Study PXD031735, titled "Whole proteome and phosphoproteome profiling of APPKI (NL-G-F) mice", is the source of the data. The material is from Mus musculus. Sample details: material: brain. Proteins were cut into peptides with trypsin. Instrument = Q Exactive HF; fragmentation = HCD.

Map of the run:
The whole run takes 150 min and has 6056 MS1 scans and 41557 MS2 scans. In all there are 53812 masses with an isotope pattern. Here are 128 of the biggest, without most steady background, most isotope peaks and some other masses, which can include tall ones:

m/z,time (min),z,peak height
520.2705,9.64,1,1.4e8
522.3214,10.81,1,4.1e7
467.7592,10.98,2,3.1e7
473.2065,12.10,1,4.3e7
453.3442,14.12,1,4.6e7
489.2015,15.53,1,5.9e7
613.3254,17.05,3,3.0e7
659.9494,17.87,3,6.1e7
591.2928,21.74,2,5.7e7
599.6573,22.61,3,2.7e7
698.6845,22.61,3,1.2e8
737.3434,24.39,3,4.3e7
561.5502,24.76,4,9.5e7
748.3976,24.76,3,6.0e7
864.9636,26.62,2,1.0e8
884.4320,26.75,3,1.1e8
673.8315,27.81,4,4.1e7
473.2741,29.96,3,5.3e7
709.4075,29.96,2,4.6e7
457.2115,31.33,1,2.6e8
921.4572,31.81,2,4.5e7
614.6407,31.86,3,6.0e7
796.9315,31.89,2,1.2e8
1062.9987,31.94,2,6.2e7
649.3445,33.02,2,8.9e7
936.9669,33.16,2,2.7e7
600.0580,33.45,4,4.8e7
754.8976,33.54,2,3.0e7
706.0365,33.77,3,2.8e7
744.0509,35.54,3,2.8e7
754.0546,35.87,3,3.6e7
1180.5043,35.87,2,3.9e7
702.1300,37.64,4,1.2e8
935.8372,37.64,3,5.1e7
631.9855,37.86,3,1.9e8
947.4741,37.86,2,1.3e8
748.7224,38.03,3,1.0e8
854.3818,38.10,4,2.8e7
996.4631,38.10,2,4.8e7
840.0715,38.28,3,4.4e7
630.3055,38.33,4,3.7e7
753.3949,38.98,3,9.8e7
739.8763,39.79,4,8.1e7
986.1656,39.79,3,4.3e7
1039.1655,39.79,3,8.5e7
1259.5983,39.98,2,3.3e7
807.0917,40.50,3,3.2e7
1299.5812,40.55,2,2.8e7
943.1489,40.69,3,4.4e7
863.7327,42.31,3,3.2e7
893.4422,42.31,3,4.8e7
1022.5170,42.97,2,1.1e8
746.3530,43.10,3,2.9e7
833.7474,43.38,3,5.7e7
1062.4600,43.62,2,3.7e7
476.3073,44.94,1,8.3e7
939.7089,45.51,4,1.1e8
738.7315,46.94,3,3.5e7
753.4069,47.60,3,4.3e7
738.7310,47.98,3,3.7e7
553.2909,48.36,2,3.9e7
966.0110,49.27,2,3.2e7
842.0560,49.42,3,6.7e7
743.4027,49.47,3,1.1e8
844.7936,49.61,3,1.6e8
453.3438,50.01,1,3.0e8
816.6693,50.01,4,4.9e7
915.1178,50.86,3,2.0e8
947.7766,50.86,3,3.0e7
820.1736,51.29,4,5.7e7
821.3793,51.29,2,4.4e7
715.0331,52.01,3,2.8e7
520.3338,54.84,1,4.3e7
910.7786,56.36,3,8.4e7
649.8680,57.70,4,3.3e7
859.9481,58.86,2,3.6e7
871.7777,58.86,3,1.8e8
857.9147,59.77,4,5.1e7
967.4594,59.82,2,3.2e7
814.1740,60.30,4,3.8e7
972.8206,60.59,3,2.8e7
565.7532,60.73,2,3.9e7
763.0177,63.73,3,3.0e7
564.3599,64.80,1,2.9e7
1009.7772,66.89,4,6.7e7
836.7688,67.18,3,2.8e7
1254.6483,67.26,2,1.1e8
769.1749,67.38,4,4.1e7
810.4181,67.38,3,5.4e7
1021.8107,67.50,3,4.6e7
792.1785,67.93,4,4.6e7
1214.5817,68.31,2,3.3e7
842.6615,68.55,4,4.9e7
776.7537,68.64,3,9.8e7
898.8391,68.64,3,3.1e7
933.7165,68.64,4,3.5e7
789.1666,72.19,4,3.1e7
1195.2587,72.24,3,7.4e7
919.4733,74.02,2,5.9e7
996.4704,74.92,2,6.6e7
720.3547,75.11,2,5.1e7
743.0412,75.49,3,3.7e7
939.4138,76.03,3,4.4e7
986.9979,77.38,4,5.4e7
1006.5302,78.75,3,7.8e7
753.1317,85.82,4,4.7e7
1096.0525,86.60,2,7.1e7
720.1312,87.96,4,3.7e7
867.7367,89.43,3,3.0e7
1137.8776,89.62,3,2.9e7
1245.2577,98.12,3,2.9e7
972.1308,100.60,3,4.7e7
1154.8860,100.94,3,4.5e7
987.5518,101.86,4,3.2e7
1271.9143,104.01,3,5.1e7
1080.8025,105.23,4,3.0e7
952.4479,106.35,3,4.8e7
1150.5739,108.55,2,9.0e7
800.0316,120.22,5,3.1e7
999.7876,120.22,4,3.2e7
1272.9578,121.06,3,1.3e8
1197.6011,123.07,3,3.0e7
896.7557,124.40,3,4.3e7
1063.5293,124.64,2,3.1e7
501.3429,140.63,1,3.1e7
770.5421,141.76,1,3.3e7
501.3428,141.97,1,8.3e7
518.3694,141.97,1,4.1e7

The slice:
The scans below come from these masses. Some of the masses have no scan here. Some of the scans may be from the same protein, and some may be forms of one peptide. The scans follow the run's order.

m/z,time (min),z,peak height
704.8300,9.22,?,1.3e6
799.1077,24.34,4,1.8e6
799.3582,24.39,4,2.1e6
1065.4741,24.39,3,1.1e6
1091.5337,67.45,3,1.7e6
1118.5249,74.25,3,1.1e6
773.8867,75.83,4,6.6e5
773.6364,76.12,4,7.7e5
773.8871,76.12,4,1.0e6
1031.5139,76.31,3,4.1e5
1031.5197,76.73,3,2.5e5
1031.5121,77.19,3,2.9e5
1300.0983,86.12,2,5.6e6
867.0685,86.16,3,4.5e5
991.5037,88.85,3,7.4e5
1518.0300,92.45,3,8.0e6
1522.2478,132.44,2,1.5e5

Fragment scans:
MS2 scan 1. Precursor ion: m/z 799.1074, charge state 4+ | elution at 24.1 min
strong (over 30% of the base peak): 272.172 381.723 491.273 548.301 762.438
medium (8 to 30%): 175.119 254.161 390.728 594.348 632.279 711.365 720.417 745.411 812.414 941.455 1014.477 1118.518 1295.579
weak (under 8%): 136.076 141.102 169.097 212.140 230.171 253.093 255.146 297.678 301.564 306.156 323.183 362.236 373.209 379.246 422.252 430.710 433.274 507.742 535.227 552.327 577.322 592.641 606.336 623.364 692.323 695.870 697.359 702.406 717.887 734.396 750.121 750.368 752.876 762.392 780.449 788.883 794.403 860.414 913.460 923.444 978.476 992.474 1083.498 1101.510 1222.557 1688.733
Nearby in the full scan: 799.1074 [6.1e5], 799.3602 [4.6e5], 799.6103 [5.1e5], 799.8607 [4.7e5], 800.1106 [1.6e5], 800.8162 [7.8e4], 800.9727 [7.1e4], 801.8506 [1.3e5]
Rank 1: [+304.2071]-GADYTEPDS[+79.9663]PREPPGGAHDPAPRS[+79.9663]PR (0.99)
Source protein: Voltage-dependent P/Q-type calcium channel subunit alpha-1A (Cacna1a, P97445)
Peak assignments:
* 381.723 = y7-H3PO4++
* 272.172 = y2
* 762.438 = y7-H3PO4
* 548.301 = b3
* 175.119 = y1
* 941.455 = b6
* 1118.518 = b19-H3PO4++
* 254.161 = y2-H2O
* 711.365 = b4
* 812.414 = b5
* 594.348 = y5-H3PO4
* 253.093 = internal HD
* 860.414 = y7
* 141.102 = internal PA-CO
* 297.678 = y5-H3PO4++
* 169.097 = internal PA
* 255.146 = y2-NH3
* 362.236 = b1
* 422.252 = internal PAPR
* 992.474 = b17-H3PO4++
* 430.710 = y7++
* 136.076 = immonium Y
* 794.403 = b5-H2O
* 433.274 = b2
* 1222.557 = b9-H3PO4
* 923.444 = b6-H2O
* 697.359 = y14-H3PO4++
* 692.323 = y5
* 535.227 = internal PGGAHD
* 913.460 = a6

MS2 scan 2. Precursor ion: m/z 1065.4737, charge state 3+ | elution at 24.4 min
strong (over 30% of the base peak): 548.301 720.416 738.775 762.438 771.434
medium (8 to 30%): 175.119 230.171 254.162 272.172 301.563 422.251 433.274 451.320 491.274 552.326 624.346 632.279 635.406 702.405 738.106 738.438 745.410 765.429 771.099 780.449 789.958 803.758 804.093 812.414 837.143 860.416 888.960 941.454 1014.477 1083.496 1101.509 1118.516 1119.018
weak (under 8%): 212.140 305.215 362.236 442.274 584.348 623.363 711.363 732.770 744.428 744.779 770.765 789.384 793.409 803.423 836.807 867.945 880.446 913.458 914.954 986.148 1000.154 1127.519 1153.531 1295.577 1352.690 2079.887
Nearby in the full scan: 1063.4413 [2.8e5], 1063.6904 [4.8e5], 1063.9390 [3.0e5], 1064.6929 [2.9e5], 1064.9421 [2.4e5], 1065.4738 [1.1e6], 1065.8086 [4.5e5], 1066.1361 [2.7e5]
Rank 1: [+304.2071]-GADYTEPDS[+79.9663]PREPPGGAHDPAPRS[+79.9663]PR via the M+1 peak (0.90)
Source protein: Voltage-dependent P/Q-type calcium channel subunit alpha-1A (Cacna1a, P97445)
Peak assignments:
* 762.438 = y7-H3PO4
* 548.301 = b3
* 941.454 = b6
* 1119.018 = b19-H3PO4++ isotope
* 272.172 = y2
* 860.416 = y7
* 254.162 = y2-H2O
* 812.414 = b5
* 422.251 = internal PAPR
* 433.274 = b2
* 1118.516 = b19-H3PO4++
* 175.119 = y1
* 362.236 = b1
* 711.363 = b4
* 1153.531 = b8
* 305.215 = tag ion
* 913.458 = a6

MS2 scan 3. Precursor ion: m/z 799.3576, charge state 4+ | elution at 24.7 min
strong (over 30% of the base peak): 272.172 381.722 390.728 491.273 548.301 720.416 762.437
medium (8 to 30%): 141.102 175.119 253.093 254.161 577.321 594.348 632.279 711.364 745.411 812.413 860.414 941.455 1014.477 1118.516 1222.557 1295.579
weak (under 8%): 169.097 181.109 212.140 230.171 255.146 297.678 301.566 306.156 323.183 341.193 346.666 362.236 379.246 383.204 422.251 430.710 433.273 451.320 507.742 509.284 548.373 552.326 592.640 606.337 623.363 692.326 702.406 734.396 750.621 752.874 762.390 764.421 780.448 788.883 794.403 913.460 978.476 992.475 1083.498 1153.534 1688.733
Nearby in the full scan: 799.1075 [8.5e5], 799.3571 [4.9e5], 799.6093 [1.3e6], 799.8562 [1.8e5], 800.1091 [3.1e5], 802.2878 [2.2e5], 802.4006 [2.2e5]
Rank 1: [+304.2071]-GADYTEPDS[+79.9663]PREPPGGAHDPAPRS[+79.9663]PR via the M+1 peak (0.99)
Source protein: Voltage-dependent P/Q-type calcium channel subunit alpha-1A (Cacna1a, P97445)
Peak assignments:
* 381.722 = y7-H3PO4++
* 272.172 = y2
* 548.301 = b3
* 762.437 = y7-H3PO4
* 175.119 = y1
* 941.455 = b6
* 254.161 = y2-H2O
* 711.364 = b4
* 1118.516 = b19-H3PO4++
* 594.348 = y5-H3PO4
* 253.093 = internal HD
* 812.413 = b5
* 860.414 = y7
* 141.102 = internal PA-CO
* 1222.557 = b9-H3PO4
* 297.678 = y5-H3PO4++
* 169.097 = internal PA
* 430.710 = y7++
* 422.251 = internal PAPR
* 433.273 = b2
* 255.146 = y2-NH3
* 362.236 = b1
* 992.475 = b17-H3PO4++
* 692.326 = y5
* 794.403 = b5-H2O
* 1153.534 = b8
* 383.204 = internal PRE
* 341.193 = y3-H3PO4
* 913.460 = a6
* 346.666 = y5++

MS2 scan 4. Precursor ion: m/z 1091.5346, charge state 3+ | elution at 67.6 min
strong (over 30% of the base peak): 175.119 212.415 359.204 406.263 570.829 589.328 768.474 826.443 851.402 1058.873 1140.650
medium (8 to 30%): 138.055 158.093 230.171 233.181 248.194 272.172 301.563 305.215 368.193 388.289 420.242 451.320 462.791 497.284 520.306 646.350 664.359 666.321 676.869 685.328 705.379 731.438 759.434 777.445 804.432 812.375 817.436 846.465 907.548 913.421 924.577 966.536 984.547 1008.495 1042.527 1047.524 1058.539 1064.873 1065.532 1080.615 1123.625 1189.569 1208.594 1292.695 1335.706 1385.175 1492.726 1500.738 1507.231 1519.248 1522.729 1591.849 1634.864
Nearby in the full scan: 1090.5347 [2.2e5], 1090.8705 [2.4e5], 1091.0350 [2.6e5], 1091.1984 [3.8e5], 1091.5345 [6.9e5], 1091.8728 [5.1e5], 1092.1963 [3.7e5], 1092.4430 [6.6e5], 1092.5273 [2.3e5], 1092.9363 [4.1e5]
Rank 1: [+304.2071]-TNSGIS[+79.9663]SASGGSTEPTTPDSERPAQALLR via the M+1 peak (0.55); else [+304.2071]-TNSGISS[+79.9663]ASGGSTEPTTPDSERPAQALLR via the M+1 peak (0.25)
Source protein: Ral GTPase-activating protein subunit beta (Ralgapb, Q8BQZ4), if the peptide is right
Peak assignments for the first candidate:
* 768.474 = y7
* 570.829 = y10++
* 1058.873 = precursor-H3PO4+++ isotope
* 826.443 = y15++
* 175.119 = y1
* 1140.650 = y10
* 406.263 = b1
* 589.328 = b3-H2O
* 646.350 = b4-H2O
* 1335.706 = y12-NH3
* 462.791 = y8++
* 1123.625 = y10-NH3
* 305.215 = tag ion
* 759.434 = b5-H2O
* 520.306 = b2
* 676.869 = y12++
* 1634.864 = y15-NH3
* 924.577 = y8
* 1058.539 = precursor-H3PO4+++
* 664.359 = b4
* 1522.729 = b14-H3PO4
* 846.465 = b6-H3PO4
* 817.436 = y15-H2O++
* 907.548 = y8-NH3
* 777.445 = b5
* 158.093 = y1-NH3
* 368.193 = internal PAQA

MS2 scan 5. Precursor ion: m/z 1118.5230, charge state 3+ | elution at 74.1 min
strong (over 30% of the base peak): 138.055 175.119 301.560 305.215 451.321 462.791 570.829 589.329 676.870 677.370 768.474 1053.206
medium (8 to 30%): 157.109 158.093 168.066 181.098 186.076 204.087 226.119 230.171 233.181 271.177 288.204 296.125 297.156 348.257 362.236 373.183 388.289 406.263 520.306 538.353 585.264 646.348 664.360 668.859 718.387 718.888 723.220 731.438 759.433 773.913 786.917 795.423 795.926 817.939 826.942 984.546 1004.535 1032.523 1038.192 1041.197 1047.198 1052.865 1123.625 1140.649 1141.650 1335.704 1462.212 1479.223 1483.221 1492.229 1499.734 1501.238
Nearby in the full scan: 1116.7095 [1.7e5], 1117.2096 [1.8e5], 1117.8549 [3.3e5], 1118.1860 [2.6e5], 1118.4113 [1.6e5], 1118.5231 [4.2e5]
Rank 1: [+304.2071]-TNS[+79.9663]GISSASGGSTEPTT[+79.9663]PDSERPAQALLR via the M+2 peak (0.55); else [+304.2071]-TNSGIS[+79.9663]SASGGSTEPTT[+79.9663]PDSERPAQALLR via the M+2 peak (0.20); else [+304.2071]-TNSGISS[+79.9663]ASGGSTEPTT[+79.9663]PDSERPAQALLR via the M+2 peak (0.05)
Source protein: Ral GTPase-activating protein subunit beta (Ralgapb, Q8BQZ4), if the peptide is right
Peak assignments for the first candidate:
* 570.829 = y10++
* 677.370 = y12++ isotope
* 768.474 = y7
* 676.870 = y12++
* 175.119 = y1
* 589.329 = b3-H3PO4
* 462.791 = y8++
* 305.215 = tag ion
* 1141.650 = y10 isotope
* 406.263 = b1
* 520.306 = b2
* 718.888 = y13-H3PO4++ isotope
* 1140.649 = y10
* 1335.704 = y12-NH3
* 646.348 = b4-H3PO4
* 1123.625 = y10-NH3
* 759.433 = b5-H3PO4
* 718.387 = y13-H3PO4++
* 158.093 = y1-NH3
* 288.204 = y2
* 271.177 = y2-NH3
* 297.156 = internal PAQ
* 1004.535 = b8-H3PO4
* 157.109 = y1-H2O
* 585.264 = internal PDSER
* 373.183 = internal SER

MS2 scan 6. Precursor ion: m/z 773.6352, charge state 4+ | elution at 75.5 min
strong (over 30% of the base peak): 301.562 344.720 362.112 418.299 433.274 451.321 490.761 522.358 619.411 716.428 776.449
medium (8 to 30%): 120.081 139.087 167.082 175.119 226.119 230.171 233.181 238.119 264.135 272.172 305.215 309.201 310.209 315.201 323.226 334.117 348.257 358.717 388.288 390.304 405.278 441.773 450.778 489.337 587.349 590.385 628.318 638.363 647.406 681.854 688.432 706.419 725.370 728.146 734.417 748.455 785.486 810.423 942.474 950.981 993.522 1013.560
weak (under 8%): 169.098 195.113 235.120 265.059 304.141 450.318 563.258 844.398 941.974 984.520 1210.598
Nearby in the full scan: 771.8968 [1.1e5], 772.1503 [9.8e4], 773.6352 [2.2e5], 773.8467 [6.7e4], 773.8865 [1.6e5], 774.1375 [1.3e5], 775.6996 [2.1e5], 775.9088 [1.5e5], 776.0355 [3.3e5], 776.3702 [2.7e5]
Rank 1: [+304.2071]-LATGEPAS[+79.9663]PHDSLGHSGLPPS[+79.9663]PAK[+304.2071] (0.98)
Source protein: Voltage-dependent P/Q-type calcium channel subunit alpha-1A (Cacna1a, P97445)
Peak assignments:
* 451.321 = y1
* 776.449 = b5
* 619.411 = y3
* 490.761 = y6++
* 344.720 = y4-H3PO4++
* 522.358 = y2
* 418.299 = b1
* 362.112 = internal PPS[+79.9663]
* 305.215 = tag ion
* 810.423 = b14-H3PO4++
* 688.432 = y4-H3PO4
* 310.209 = y3++
* 489.337 = b2
* 441.773 = y6-H3PO4++
* 785.486 = y5-H3PO4
* 647.406 = b4
* 748.455 = a5
* 950.981 = b17-H3PO4++
* 1013.560 = b8-H3PO4
* 590.385 = b3
* 390.304 = a1
* 942.474 = y15++
* 681.854 = b11-H3PO4++
* 725.370 = b12-H3PO4++
* 265.059 = internal S[+79.9663]P
* 195.113 = internal PP
* 169.098 = internal PA
* 235.120 = internal PH

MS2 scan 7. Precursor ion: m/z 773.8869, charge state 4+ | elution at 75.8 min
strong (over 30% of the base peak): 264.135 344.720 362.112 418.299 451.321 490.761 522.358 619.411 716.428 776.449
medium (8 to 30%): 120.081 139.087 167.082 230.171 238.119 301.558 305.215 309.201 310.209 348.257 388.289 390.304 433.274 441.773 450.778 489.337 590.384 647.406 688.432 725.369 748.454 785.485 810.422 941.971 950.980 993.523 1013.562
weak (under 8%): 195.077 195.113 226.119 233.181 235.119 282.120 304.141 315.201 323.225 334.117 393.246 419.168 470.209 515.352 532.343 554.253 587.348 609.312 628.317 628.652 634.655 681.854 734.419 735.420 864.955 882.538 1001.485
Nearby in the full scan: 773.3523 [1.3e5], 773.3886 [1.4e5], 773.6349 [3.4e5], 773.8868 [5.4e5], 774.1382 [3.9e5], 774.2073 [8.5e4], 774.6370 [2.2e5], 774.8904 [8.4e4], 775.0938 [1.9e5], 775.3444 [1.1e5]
Rank 1: [+304.2071]-LATGEPAS[+79.9663]PHDSLGHSGLPPS[+79.9663]PAK[+304.2071] via the M+1 peak (0.98)
Source protein: Voltage-dependent P/Q-type calcium channel subunit alpha-1A (Cacna1a, P97445)
Peak assignments:
* 451.321 = y1
* 776.449 = b5
* 619.411 = y3
* 490.761 = y6++
* 362.112 = internal PPS[+79.9663]
* 344.720 = y4-H3PO4++
* 522.358 = y2
* 418.299 = b1
* 489.337 = b2
* 305.215 = tag ion
* 688.432 = y4-H3PO4
* 310.209 = y3++
* 441.773 = y6-H3PO4++
* 647.406 = b4
* 810.422 = b14-H3PO4++
* 1013.562 = b8-H3PO4
* 590.384 = b3
* 785.485 = y5-H3PO4
* 748.454 = a5
* 390.304 = a1
* 950.980 = b17-H3PO4++
* 725.369 = b12-H3PO4++
* 628.652 = y15+++
* 195.113 = internal PP
* 393.246 = y5-H3PO4++
* 235.119 = internal PH
* 882.538 = y6-H3PO4
* 681.854 = b11-H3PO4++
* 282.120 = internal GHS

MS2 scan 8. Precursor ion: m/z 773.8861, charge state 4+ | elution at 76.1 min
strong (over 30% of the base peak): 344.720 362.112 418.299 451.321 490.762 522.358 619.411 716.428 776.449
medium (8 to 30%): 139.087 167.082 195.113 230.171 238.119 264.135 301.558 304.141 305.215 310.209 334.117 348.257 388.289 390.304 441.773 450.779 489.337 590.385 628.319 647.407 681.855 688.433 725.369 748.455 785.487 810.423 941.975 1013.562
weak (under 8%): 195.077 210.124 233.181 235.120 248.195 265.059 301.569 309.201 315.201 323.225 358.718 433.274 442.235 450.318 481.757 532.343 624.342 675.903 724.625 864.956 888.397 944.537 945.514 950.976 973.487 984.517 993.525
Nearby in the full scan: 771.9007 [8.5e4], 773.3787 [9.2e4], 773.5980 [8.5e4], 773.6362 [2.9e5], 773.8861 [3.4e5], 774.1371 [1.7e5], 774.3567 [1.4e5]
Rank 1: [+304.2071]-LATGEPAS[+79.9663]PHDSLGHSGLPPS[+79.9663]PAK[+304.2071] via the M+1 peak (0.98)
Source protein: Voltage-dependent P/Q-type calcium channel subunit alpha-1A (Cacna1a, P97445)
Peak assignments:
* 451.321 = y1
* 776.449 = b5
* 619.411 = y3
* 490.762 = y6++
* 522.358 = y2
* 362.112 = internal PPS[+79.9663]
* 418.299 = b1
* 344.720 = y4-H3PO4++
* 489.337 = b2
* 310.209 = y3++
* 305.215 = tag ion
* 441.773 = y6-H3PO4++
* 590.385 = b3
* 647.407 = b4
* 688.433 = y4-H3PO4
* 1013.562 = b8-H3PO4
* 810.423 = b14-H3PO4++
* 785.487 = y5-H3PO4
* 748.455 = a5
* 725.369 = b12-H3PO4++
* 390.304 = a1
* 195.113 = internal PP
* 681.855 = b11-H3PO4++
* 944.537 = b7
* 950.976 = b17-H3PO4++
* 624.342 = b10-H3PO4++
* 235.120 = internal PH
* 442.235 = y5++
* 265.059 = internal S[+79.9663]P
* 481.757 = y6-H2O++

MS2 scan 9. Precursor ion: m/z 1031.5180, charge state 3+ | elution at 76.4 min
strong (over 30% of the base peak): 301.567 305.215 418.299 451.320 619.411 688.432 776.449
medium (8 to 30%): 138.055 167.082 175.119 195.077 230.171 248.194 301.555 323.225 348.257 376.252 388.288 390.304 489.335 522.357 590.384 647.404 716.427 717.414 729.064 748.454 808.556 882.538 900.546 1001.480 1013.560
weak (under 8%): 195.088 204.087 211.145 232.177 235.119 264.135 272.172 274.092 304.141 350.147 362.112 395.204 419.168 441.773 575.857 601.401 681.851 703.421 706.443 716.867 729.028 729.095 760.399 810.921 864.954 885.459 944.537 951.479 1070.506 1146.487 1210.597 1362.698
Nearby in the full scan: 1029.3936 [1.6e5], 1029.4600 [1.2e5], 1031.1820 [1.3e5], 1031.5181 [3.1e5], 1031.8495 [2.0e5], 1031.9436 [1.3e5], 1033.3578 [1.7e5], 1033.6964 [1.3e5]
Rank 1: [+304.2071]-LATGEPAS[+79.9663]PHDSLGHS[+79.9663]GLPPSPAK[+304.2071] via the M+1 peak (0.40); else [+304.2071]-LATGEPAS[+79.9663]PHDSLGHSGLPPS[+79.9663]PAK[+304.2071] via the M+1 peak (0.35); else [+304.2071]-LATGEPAS[+79.9663]PHDS[+79.9663]LGHSGLPPSPAK[+304.2071] via the M+1 peak (0.20)
Source protein: Voltage-dependent P/Q-type calcium channel subunit alpha-1A (Cacna1a, P97445)
Peak assignments for the first candidate:
* 451.320 = y1
* 776.449 = b5
* 688.432 = y4-H2O
* 619.411 = y3
* 418.299 = b1
* 305.215 = tag ion
* 882.538 = y6-H2O
* 489.335 = b2
* 1013.560 = b8-H3PO4
* 390.304 = a1
* 647.404 = b4
* 748.454 = a5
* 522.357 = y2
* 590.384 = b3
* 900.546 = y6
* 235.119 = internal PH
* 944.537 = b7
* 706.443 = y4
* 395.204 = internal SLGH
* 681.851 = b11-H3PO4++
* 211.145 = internal LP
* 1362.698 = b11-H3PO4
* 195.088 = internal GH
* 441.773 = y6-H2O++
* 350.147 = internal PHD
* 601.401 = y3-H2O

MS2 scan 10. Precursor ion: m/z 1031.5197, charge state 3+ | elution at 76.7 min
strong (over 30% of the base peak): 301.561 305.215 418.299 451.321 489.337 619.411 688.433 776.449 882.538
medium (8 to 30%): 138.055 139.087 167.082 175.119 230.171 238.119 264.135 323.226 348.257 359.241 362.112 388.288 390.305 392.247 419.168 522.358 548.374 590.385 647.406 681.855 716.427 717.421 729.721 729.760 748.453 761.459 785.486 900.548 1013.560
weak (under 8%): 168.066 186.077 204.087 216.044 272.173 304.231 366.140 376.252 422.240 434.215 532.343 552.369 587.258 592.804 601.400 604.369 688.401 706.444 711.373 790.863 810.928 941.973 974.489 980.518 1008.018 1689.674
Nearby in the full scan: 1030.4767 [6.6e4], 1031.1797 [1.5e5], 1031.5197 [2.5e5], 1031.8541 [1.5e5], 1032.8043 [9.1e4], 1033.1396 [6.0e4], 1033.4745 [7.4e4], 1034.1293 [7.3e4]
Rank 1: [+304.2071]-LATGEPAS[+79.9663]PHDSLGHSGLPPS[+79.9663]PAK[+304.2071] via the M+1 peak (0.55); else [+304.2071]-LATGEPAS[+79.9663]PHDSLGHS[+79.9663]GLPPSPAK[+304.2071] via the M+1 peak (0.25); else [+304.2071]-LATGEPAS[+79.9663]PHDS[+79.9663]LGHSGLPPSPAK[+304.2071] via the M+1 peak (0.10)
Source protein: Voltage-dependent P/Q-type calcium channel subunit alpha-1A (Cacna1a, P97445)
Peak assignments for the first candidate:
* 451.321 = y1
* 688.433 = y4-H3PO4
* 776.449 = b5
* 418.299 = b1
* 305.215 = tag ion
* 619.411 = y3
* 882.538 = y6-H3PO4
* 489.337 = b2
* 390.305 = a1
* 1013.560 = b8-H3PO4
* 590.385 = b3
* 647.406 = b4
* 748.453 = a5
* 362.112 = internal PPS[+79.9663]
* 681.855 = b11-H3PO4++
* 522.358 = y2
* 785.486 = y5-H3PO4
* 980.518 = y6
* 601.400 = y3-H2O

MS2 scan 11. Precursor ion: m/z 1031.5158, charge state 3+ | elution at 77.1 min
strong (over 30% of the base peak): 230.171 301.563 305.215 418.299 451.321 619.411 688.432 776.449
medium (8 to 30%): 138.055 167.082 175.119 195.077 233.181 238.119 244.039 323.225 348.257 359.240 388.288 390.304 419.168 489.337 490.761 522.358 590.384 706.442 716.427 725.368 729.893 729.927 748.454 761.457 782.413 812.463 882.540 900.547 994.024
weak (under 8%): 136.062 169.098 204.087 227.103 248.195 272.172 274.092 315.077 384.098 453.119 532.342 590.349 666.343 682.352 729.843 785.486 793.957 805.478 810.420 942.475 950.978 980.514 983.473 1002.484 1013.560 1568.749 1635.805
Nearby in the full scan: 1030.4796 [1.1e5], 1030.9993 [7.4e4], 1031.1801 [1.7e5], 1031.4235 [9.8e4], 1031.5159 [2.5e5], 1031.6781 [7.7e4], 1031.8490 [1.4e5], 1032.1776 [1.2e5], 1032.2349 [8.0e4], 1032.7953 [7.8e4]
Rank 1: [+304.2071]-LATGEPAS[+79.9663]PHDSLGHSGLPPS[+79.9663]PAK[+304.2071] via the M+1 peak (0.95)
Source protein: Voltage-dependent P/Q-type calcium channel subunit alpha-1A (Cacna1a, P97445)
Peak assignments:
* 451.321 = y1
* 688.432 = y4-H3PO4
* 776.449 = b5
* 418.299 = b1
* 619.411 = y3
* 305.215 = tag ion
* 882.540 = y6-H3PO4
* 489.337 = b2
* 390.304 = a1
* 590.384 = b3
* 522.358 = y2
* 490.761 = y6++
* 725.368 = b12-H3PO4++
* 748.454 = a5
* 980.514 = y6
* 785.486 = y5-H3PO4
* 810.420 = b14-H3PO4++
* 950.978 = b17-H3PO4++
* 169.098 = internal PA
* 942.475 = y15++
* 227.103 = internal EP
* 1013.560 = b8-H3PO4

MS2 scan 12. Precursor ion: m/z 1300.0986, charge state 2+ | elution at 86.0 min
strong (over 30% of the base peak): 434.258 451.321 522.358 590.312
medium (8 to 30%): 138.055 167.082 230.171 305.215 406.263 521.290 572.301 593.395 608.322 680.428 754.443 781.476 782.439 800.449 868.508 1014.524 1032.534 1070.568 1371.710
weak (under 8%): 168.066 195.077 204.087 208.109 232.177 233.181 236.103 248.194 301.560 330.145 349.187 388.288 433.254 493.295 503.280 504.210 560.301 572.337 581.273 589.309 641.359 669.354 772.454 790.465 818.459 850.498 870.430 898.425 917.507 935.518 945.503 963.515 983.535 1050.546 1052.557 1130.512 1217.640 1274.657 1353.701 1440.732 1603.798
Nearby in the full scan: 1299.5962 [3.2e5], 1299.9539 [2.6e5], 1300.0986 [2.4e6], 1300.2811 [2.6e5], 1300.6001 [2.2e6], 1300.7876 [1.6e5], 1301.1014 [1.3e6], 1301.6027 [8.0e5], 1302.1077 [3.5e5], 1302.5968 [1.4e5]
Rank 1: [+304.2071]-ESS[+79.9663]PLYS[+79.9663]PGFSDSTSAAK[+304.2071] (0.98)
Source protein: Microtubule-associated protein 1B (Map1b, P14873)
Peak assignments:
* 590.312 = b3-H3PO4
* 434.258 = b1
* 451.321 = y1
* 522.358 = y2
* 406.263 = a1
* 868.508 = y6
* 680.428 = y4
* 305.215 = tag ion
* 593.395 = y3
* 1371.710 = y11
* 521.290 = b2
* 1070.568 = y8
* 800.449 = b5-H3PO4
* 781.476 = y5
* 898.425 = b5
* 983.535 = y7
* 870.430 = a5
* 1274.657 = y10
* 1353.701 = y11-H2O
* 503.280 = b2-H2O
* 1130.512 = b7-H3PO4
* 493.295 = a2
* 1440.732 = y12-H3PO4
* 963.515 = b6-H3PO4
* 1603.798 = y13-H3PO4
* 504.210 = internal PGFSD
* 1217.640 = y9
* 1052.557 = y8-H2O
* 850.498 = y6-H2O

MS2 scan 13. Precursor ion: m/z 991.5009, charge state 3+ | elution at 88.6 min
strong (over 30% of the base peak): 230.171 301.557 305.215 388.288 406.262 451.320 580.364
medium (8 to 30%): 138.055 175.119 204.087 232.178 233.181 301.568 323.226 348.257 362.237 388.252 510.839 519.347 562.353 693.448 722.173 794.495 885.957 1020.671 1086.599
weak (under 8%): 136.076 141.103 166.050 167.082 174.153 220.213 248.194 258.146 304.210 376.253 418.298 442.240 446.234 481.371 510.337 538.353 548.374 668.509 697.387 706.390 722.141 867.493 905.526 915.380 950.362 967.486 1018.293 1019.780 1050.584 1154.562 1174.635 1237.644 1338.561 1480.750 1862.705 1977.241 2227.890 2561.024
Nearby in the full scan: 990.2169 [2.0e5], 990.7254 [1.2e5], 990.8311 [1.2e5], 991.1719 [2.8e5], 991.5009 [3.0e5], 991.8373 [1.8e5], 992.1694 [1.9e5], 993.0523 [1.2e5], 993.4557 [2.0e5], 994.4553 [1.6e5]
Rank 1: [+304.2071]-TIK[+304.2071]S[+79.9663]PC[+58.0055]DSGYSYETIEK[+304.2071] via the M+1 peak (0.90)
Source protein: Microtubule-associated protein 1B (Map1b, P14873)
Peak assignments:
* 451.320 = y1
* 305.215 = tag ion
* 580.364 = y2
* 406.262 = b1
* 794.495 = y4
* 510.839 = b4-H3PO4++
* 519.347 = b2
* 693.448 = y3
* 1020.671 = b4-H3PO4
* 562.353 = y2-H2O
* 1086.599 = y6
* 136.076 = immonium Y
* 697.387 = b7-H3PO4++
* 1480.750 = y10
* 905.526 = y5-H2O

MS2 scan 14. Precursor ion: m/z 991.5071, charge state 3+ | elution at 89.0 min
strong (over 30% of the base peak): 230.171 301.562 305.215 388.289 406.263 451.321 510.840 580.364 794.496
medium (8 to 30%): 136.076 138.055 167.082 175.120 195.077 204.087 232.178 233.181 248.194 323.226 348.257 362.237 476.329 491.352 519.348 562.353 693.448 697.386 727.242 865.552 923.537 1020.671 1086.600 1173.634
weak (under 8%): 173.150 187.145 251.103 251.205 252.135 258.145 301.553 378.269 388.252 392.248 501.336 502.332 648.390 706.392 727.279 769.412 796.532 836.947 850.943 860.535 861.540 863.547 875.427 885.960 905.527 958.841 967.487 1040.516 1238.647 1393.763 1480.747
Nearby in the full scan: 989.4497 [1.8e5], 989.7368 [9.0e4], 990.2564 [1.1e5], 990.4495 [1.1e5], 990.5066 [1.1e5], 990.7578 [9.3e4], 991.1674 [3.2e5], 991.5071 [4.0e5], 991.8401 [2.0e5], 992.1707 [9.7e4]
Rank 1: [+304.2071]-TIK[+304.2071]S[+79.9663]PC[+58.0055]DSGYSYETIEK[+304.2071] via the M+1 peak (0.90)
Source protein: Microtubule-associated protein 1B (Map1b, P14873)
Peak assignments:
* 451.321 = y1
* 580.364 = y2
* 305.215 = tag ion
* 406.263 = b1
* 510.840 = b4-H3PO4++
* 794.496 = y4
* 519.348 = b2
* 693.448 = y3
* 697.386 = b7-H3PO4++
* 562.353 = y2-H2O
* 1020.671 = b4-H3PO4
* 923.537 = y5
* 1173.634 = y7
* 476.329 = b3++
* 1086.600 = y6
* 136.076 = immonium Y
* 491.352 = a2
* 378.269 = a1
* 501.336 = b2-H2O
* 251.103 = internal YS
* 1480.747 = y10
* 769.412 = b9-H3PO4++
* 1393.763 = b7-H3PO4
* 1040.516 = b13-H3PO4++
* 850.943 = b10-H3PO4++
* 905.527 = y5-H2O

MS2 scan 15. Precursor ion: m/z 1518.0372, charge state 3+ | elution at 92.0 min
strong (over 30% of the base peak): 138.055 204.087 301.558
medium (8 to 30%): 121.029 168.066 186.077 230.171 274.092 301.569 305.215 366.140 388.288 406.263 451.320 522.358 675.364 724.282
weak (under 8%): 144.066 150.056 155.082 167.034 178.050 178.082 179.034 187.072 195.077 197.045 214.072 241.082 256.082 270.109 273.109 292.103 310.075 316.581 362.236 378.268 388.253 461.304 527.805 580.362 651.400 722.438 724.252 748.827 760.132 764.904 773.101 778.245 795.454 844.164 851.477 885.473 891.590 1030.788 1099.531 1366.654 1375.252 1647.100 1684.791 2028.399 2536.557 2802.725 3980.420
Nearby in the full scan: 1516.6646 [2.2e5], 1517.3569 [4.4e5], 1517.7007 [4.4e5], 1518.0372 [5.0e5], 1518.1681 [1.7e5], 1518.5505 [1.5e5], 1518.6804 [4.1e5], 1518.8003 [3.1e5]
Rank 1: [+304.2071]-TPGDFNYAYQK[+304.2071]PENAAGS[+79.9663]PDEEDYDYESQEK[+304.2071] via the M+2 peak (0.35); else [+304.2071]-TPGDFNYAY[+79.9663]QK[+304.2071]PENAAGSPDEEDYDYESQEK[+304.2071] via the M+2 peak (0.10); else [+304.2071]-TPGDFNYAYQK[+304.2071]PENAAGSPDEEDY[+79.9663]DYESQEK[+304.2071] via the M+2 peak (0.05); else [+304.2071]-TPGDFNYAYQK[+304.2071]PENAAGSPDEEDYDY[+79.9663]ESQEK[+304.2071] via the M+2 peak (0.05)
Source protein: Microtubule-associated protein 1B (Map1b, P14873), if the peptide is right
Peak assignments for the first candidate:
* 451.320 = y1
* 406.263 = b1
* 305.215 = tag ion
* 675.364 = b4
* 795.454 = y4
* 580.362 = y2
* 378.268 = a1
* 1099.531 = b7

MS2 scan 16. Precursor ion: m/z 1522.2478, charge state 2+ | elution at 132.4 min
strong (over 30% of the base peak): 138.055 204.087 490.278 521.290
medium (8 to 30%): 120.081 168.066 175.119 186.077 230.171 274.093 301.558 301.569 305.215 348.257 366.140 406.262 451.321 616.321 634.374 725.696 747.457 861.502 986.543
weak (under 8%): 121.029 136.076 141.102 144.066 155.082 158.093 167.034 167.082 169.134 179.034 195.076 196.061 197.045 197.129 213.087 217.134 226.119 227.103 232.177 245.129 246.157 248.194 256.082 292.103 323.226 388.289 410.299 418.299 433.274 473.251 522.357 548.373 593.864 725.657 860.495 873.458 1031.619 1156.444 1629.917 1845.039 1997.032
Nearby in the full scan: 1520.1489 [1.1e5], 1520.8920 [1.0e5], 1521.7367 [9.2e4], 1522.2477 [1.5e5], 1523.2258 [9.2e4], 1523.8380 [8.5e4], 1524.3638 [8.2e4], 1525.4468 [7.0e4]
Rank 1: [+304.2071]-TDLLNPEEAEDQLADIASVGS[+79.9663]PFAR via the M+1 peak (0.90)
Source protein: Voltage-dependent P/Q-type calcium channel subunit alpha-1A (Cacna1a, P97445)
Peak assignments:
* 521.290 = b2
* 490.278 = y4
* 634.374 = b3
* 305.215 = tag ion
* 861.502 = b5
* 175.119 = y1
* 747.457 = b4
* 986.543 = y10-H3PO4
* 406.262 = b1
* 616.321 = y6-H3PO4
* 120.081 = immonium F
* 873.458 = y9-H3PO4
* 158.093 = y1-NH3
* 246.157 = y2
* 473.251 = y4-NH3

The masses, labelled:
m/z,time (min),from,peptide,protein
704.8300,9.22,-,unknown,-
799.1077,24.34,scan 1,[+304.2071]-GADYTEPDS[+79.9663]PREPPGGAHDPAPRS[+79.9663]PR,Cacna1a
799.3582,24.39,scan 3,[+304.2071]-GADYTEPDS[+79.9663]PREPPGGAHDPAPRS[+79.9663]PR via the M+1 peak,Cacna1a
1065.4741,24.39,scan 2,[+304.2071]-GADYTEPDS[+79.9663]PREPPGGAHDPAPRS[+79.9663]PR via the M+1 peak,Cacna1a
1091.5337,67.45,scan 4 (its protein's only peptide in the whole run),[+304.2071]-TNSGIS[+79.9663]SASGGSTEPTTPDSERPAQALLR via the M+1 peak (uncertain),"Ralgapb, if the peptide is right (rests on one peptide)"
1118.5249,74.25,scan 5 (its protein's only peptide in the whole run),[+304.2071]-TNS[+79.9663]GISSASGGSTEPTT[+79.9663]PDSERPAQALLR via the M+2 peak (uncertain),"Ralgapb, if the peptide is right (rests on one peptide)"
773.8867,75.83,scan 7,[+304.2071]-LATGEPAS[+79.9663]PHDSLGHSGLPPS[+79.9663]PAK[+304.2071] via the M+1 peak,Cacna1a
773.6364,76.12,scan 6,[+304.2071]-LATGEPAS[+79.9663]PHDSLGHSGLPPS[+79.9663]PAK[+304.2071],Cacna1a
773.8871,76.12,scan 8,[+304.2071]-LATGEPAS[+79.9663]PHDSLGHSGLPPS[+79.9663]PAK[+304.2071] via the M+1 peak,Cacna1a
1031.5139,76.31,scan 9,[+304.2071]-LATGEPAS[+79.9663]PHDSLGHS[+79.9663]GLPPSPAK[+304.2071] via the M+1 peak (site uncertain),Cacna1a
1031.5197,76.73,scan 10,[+304.2071]-LATGEPAS[+79.9663]PHDSLGHSGLPPS[+79.9663]PAK[+304.2071] via the M+1 peak (site uncertain),Cacna1a
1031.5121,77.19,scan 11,[+304.2071]-LATGEPAS[+79.9663]PHDSLGHSGLPPS[+79.9663]PAK[+304.2071] via the M+1 peak,Cacna1a
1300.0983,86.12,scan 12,[+304.2071]-ESS[+79.9663]PLYS[+79.9663]PGFSDSTSAAK[+304.2071],Map1b
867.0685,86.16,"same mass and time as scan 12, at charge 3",[+304.2071]-ESS[+79.9663]PLYS[+79.9663]PGFSDSTSAAK[+304.2071],Map1b
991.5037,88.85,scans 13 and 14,[+304.2071]-TIK[+304.2071]S[+79.9663]PC[+58.0055]DSGYSYETIEK[+304.2071] via the M+1 peak,Map1b
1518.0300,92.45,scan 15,[+304.2071]-TPGDFNYAYQK[+304.2071]PENAAGS[+79.9663]PDEEDYDYESQEK[+304.2071] via the M+2 peak (only a guess),"Map1b, if the peptide is right"
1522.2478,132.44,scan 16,[+304.2071]-TDLLNPEEAEDQLADIASVGS[+79.9663]PFAR via the M+1 peak,Cacna1a

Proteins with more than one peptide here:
- Scans 1, 2, 3, 6, 7, 8, 9, 10, 11 and 16: 3 peptides of Voltage-dependent P/Q-type calcium channel subunit alpha-1A (Cacna1a, P97445). These scans cover residues 433-457, 1031-1054 and 2295-2320 of its 2368 residues.
- Scans 12, 13 and 14: 2 peptides of Microtubule-associated protein 1B (Map1b, P14873). These scans cover residues 1787-1804 and 1908-1924 of its 2464 residues. Scan 15 may belong here too.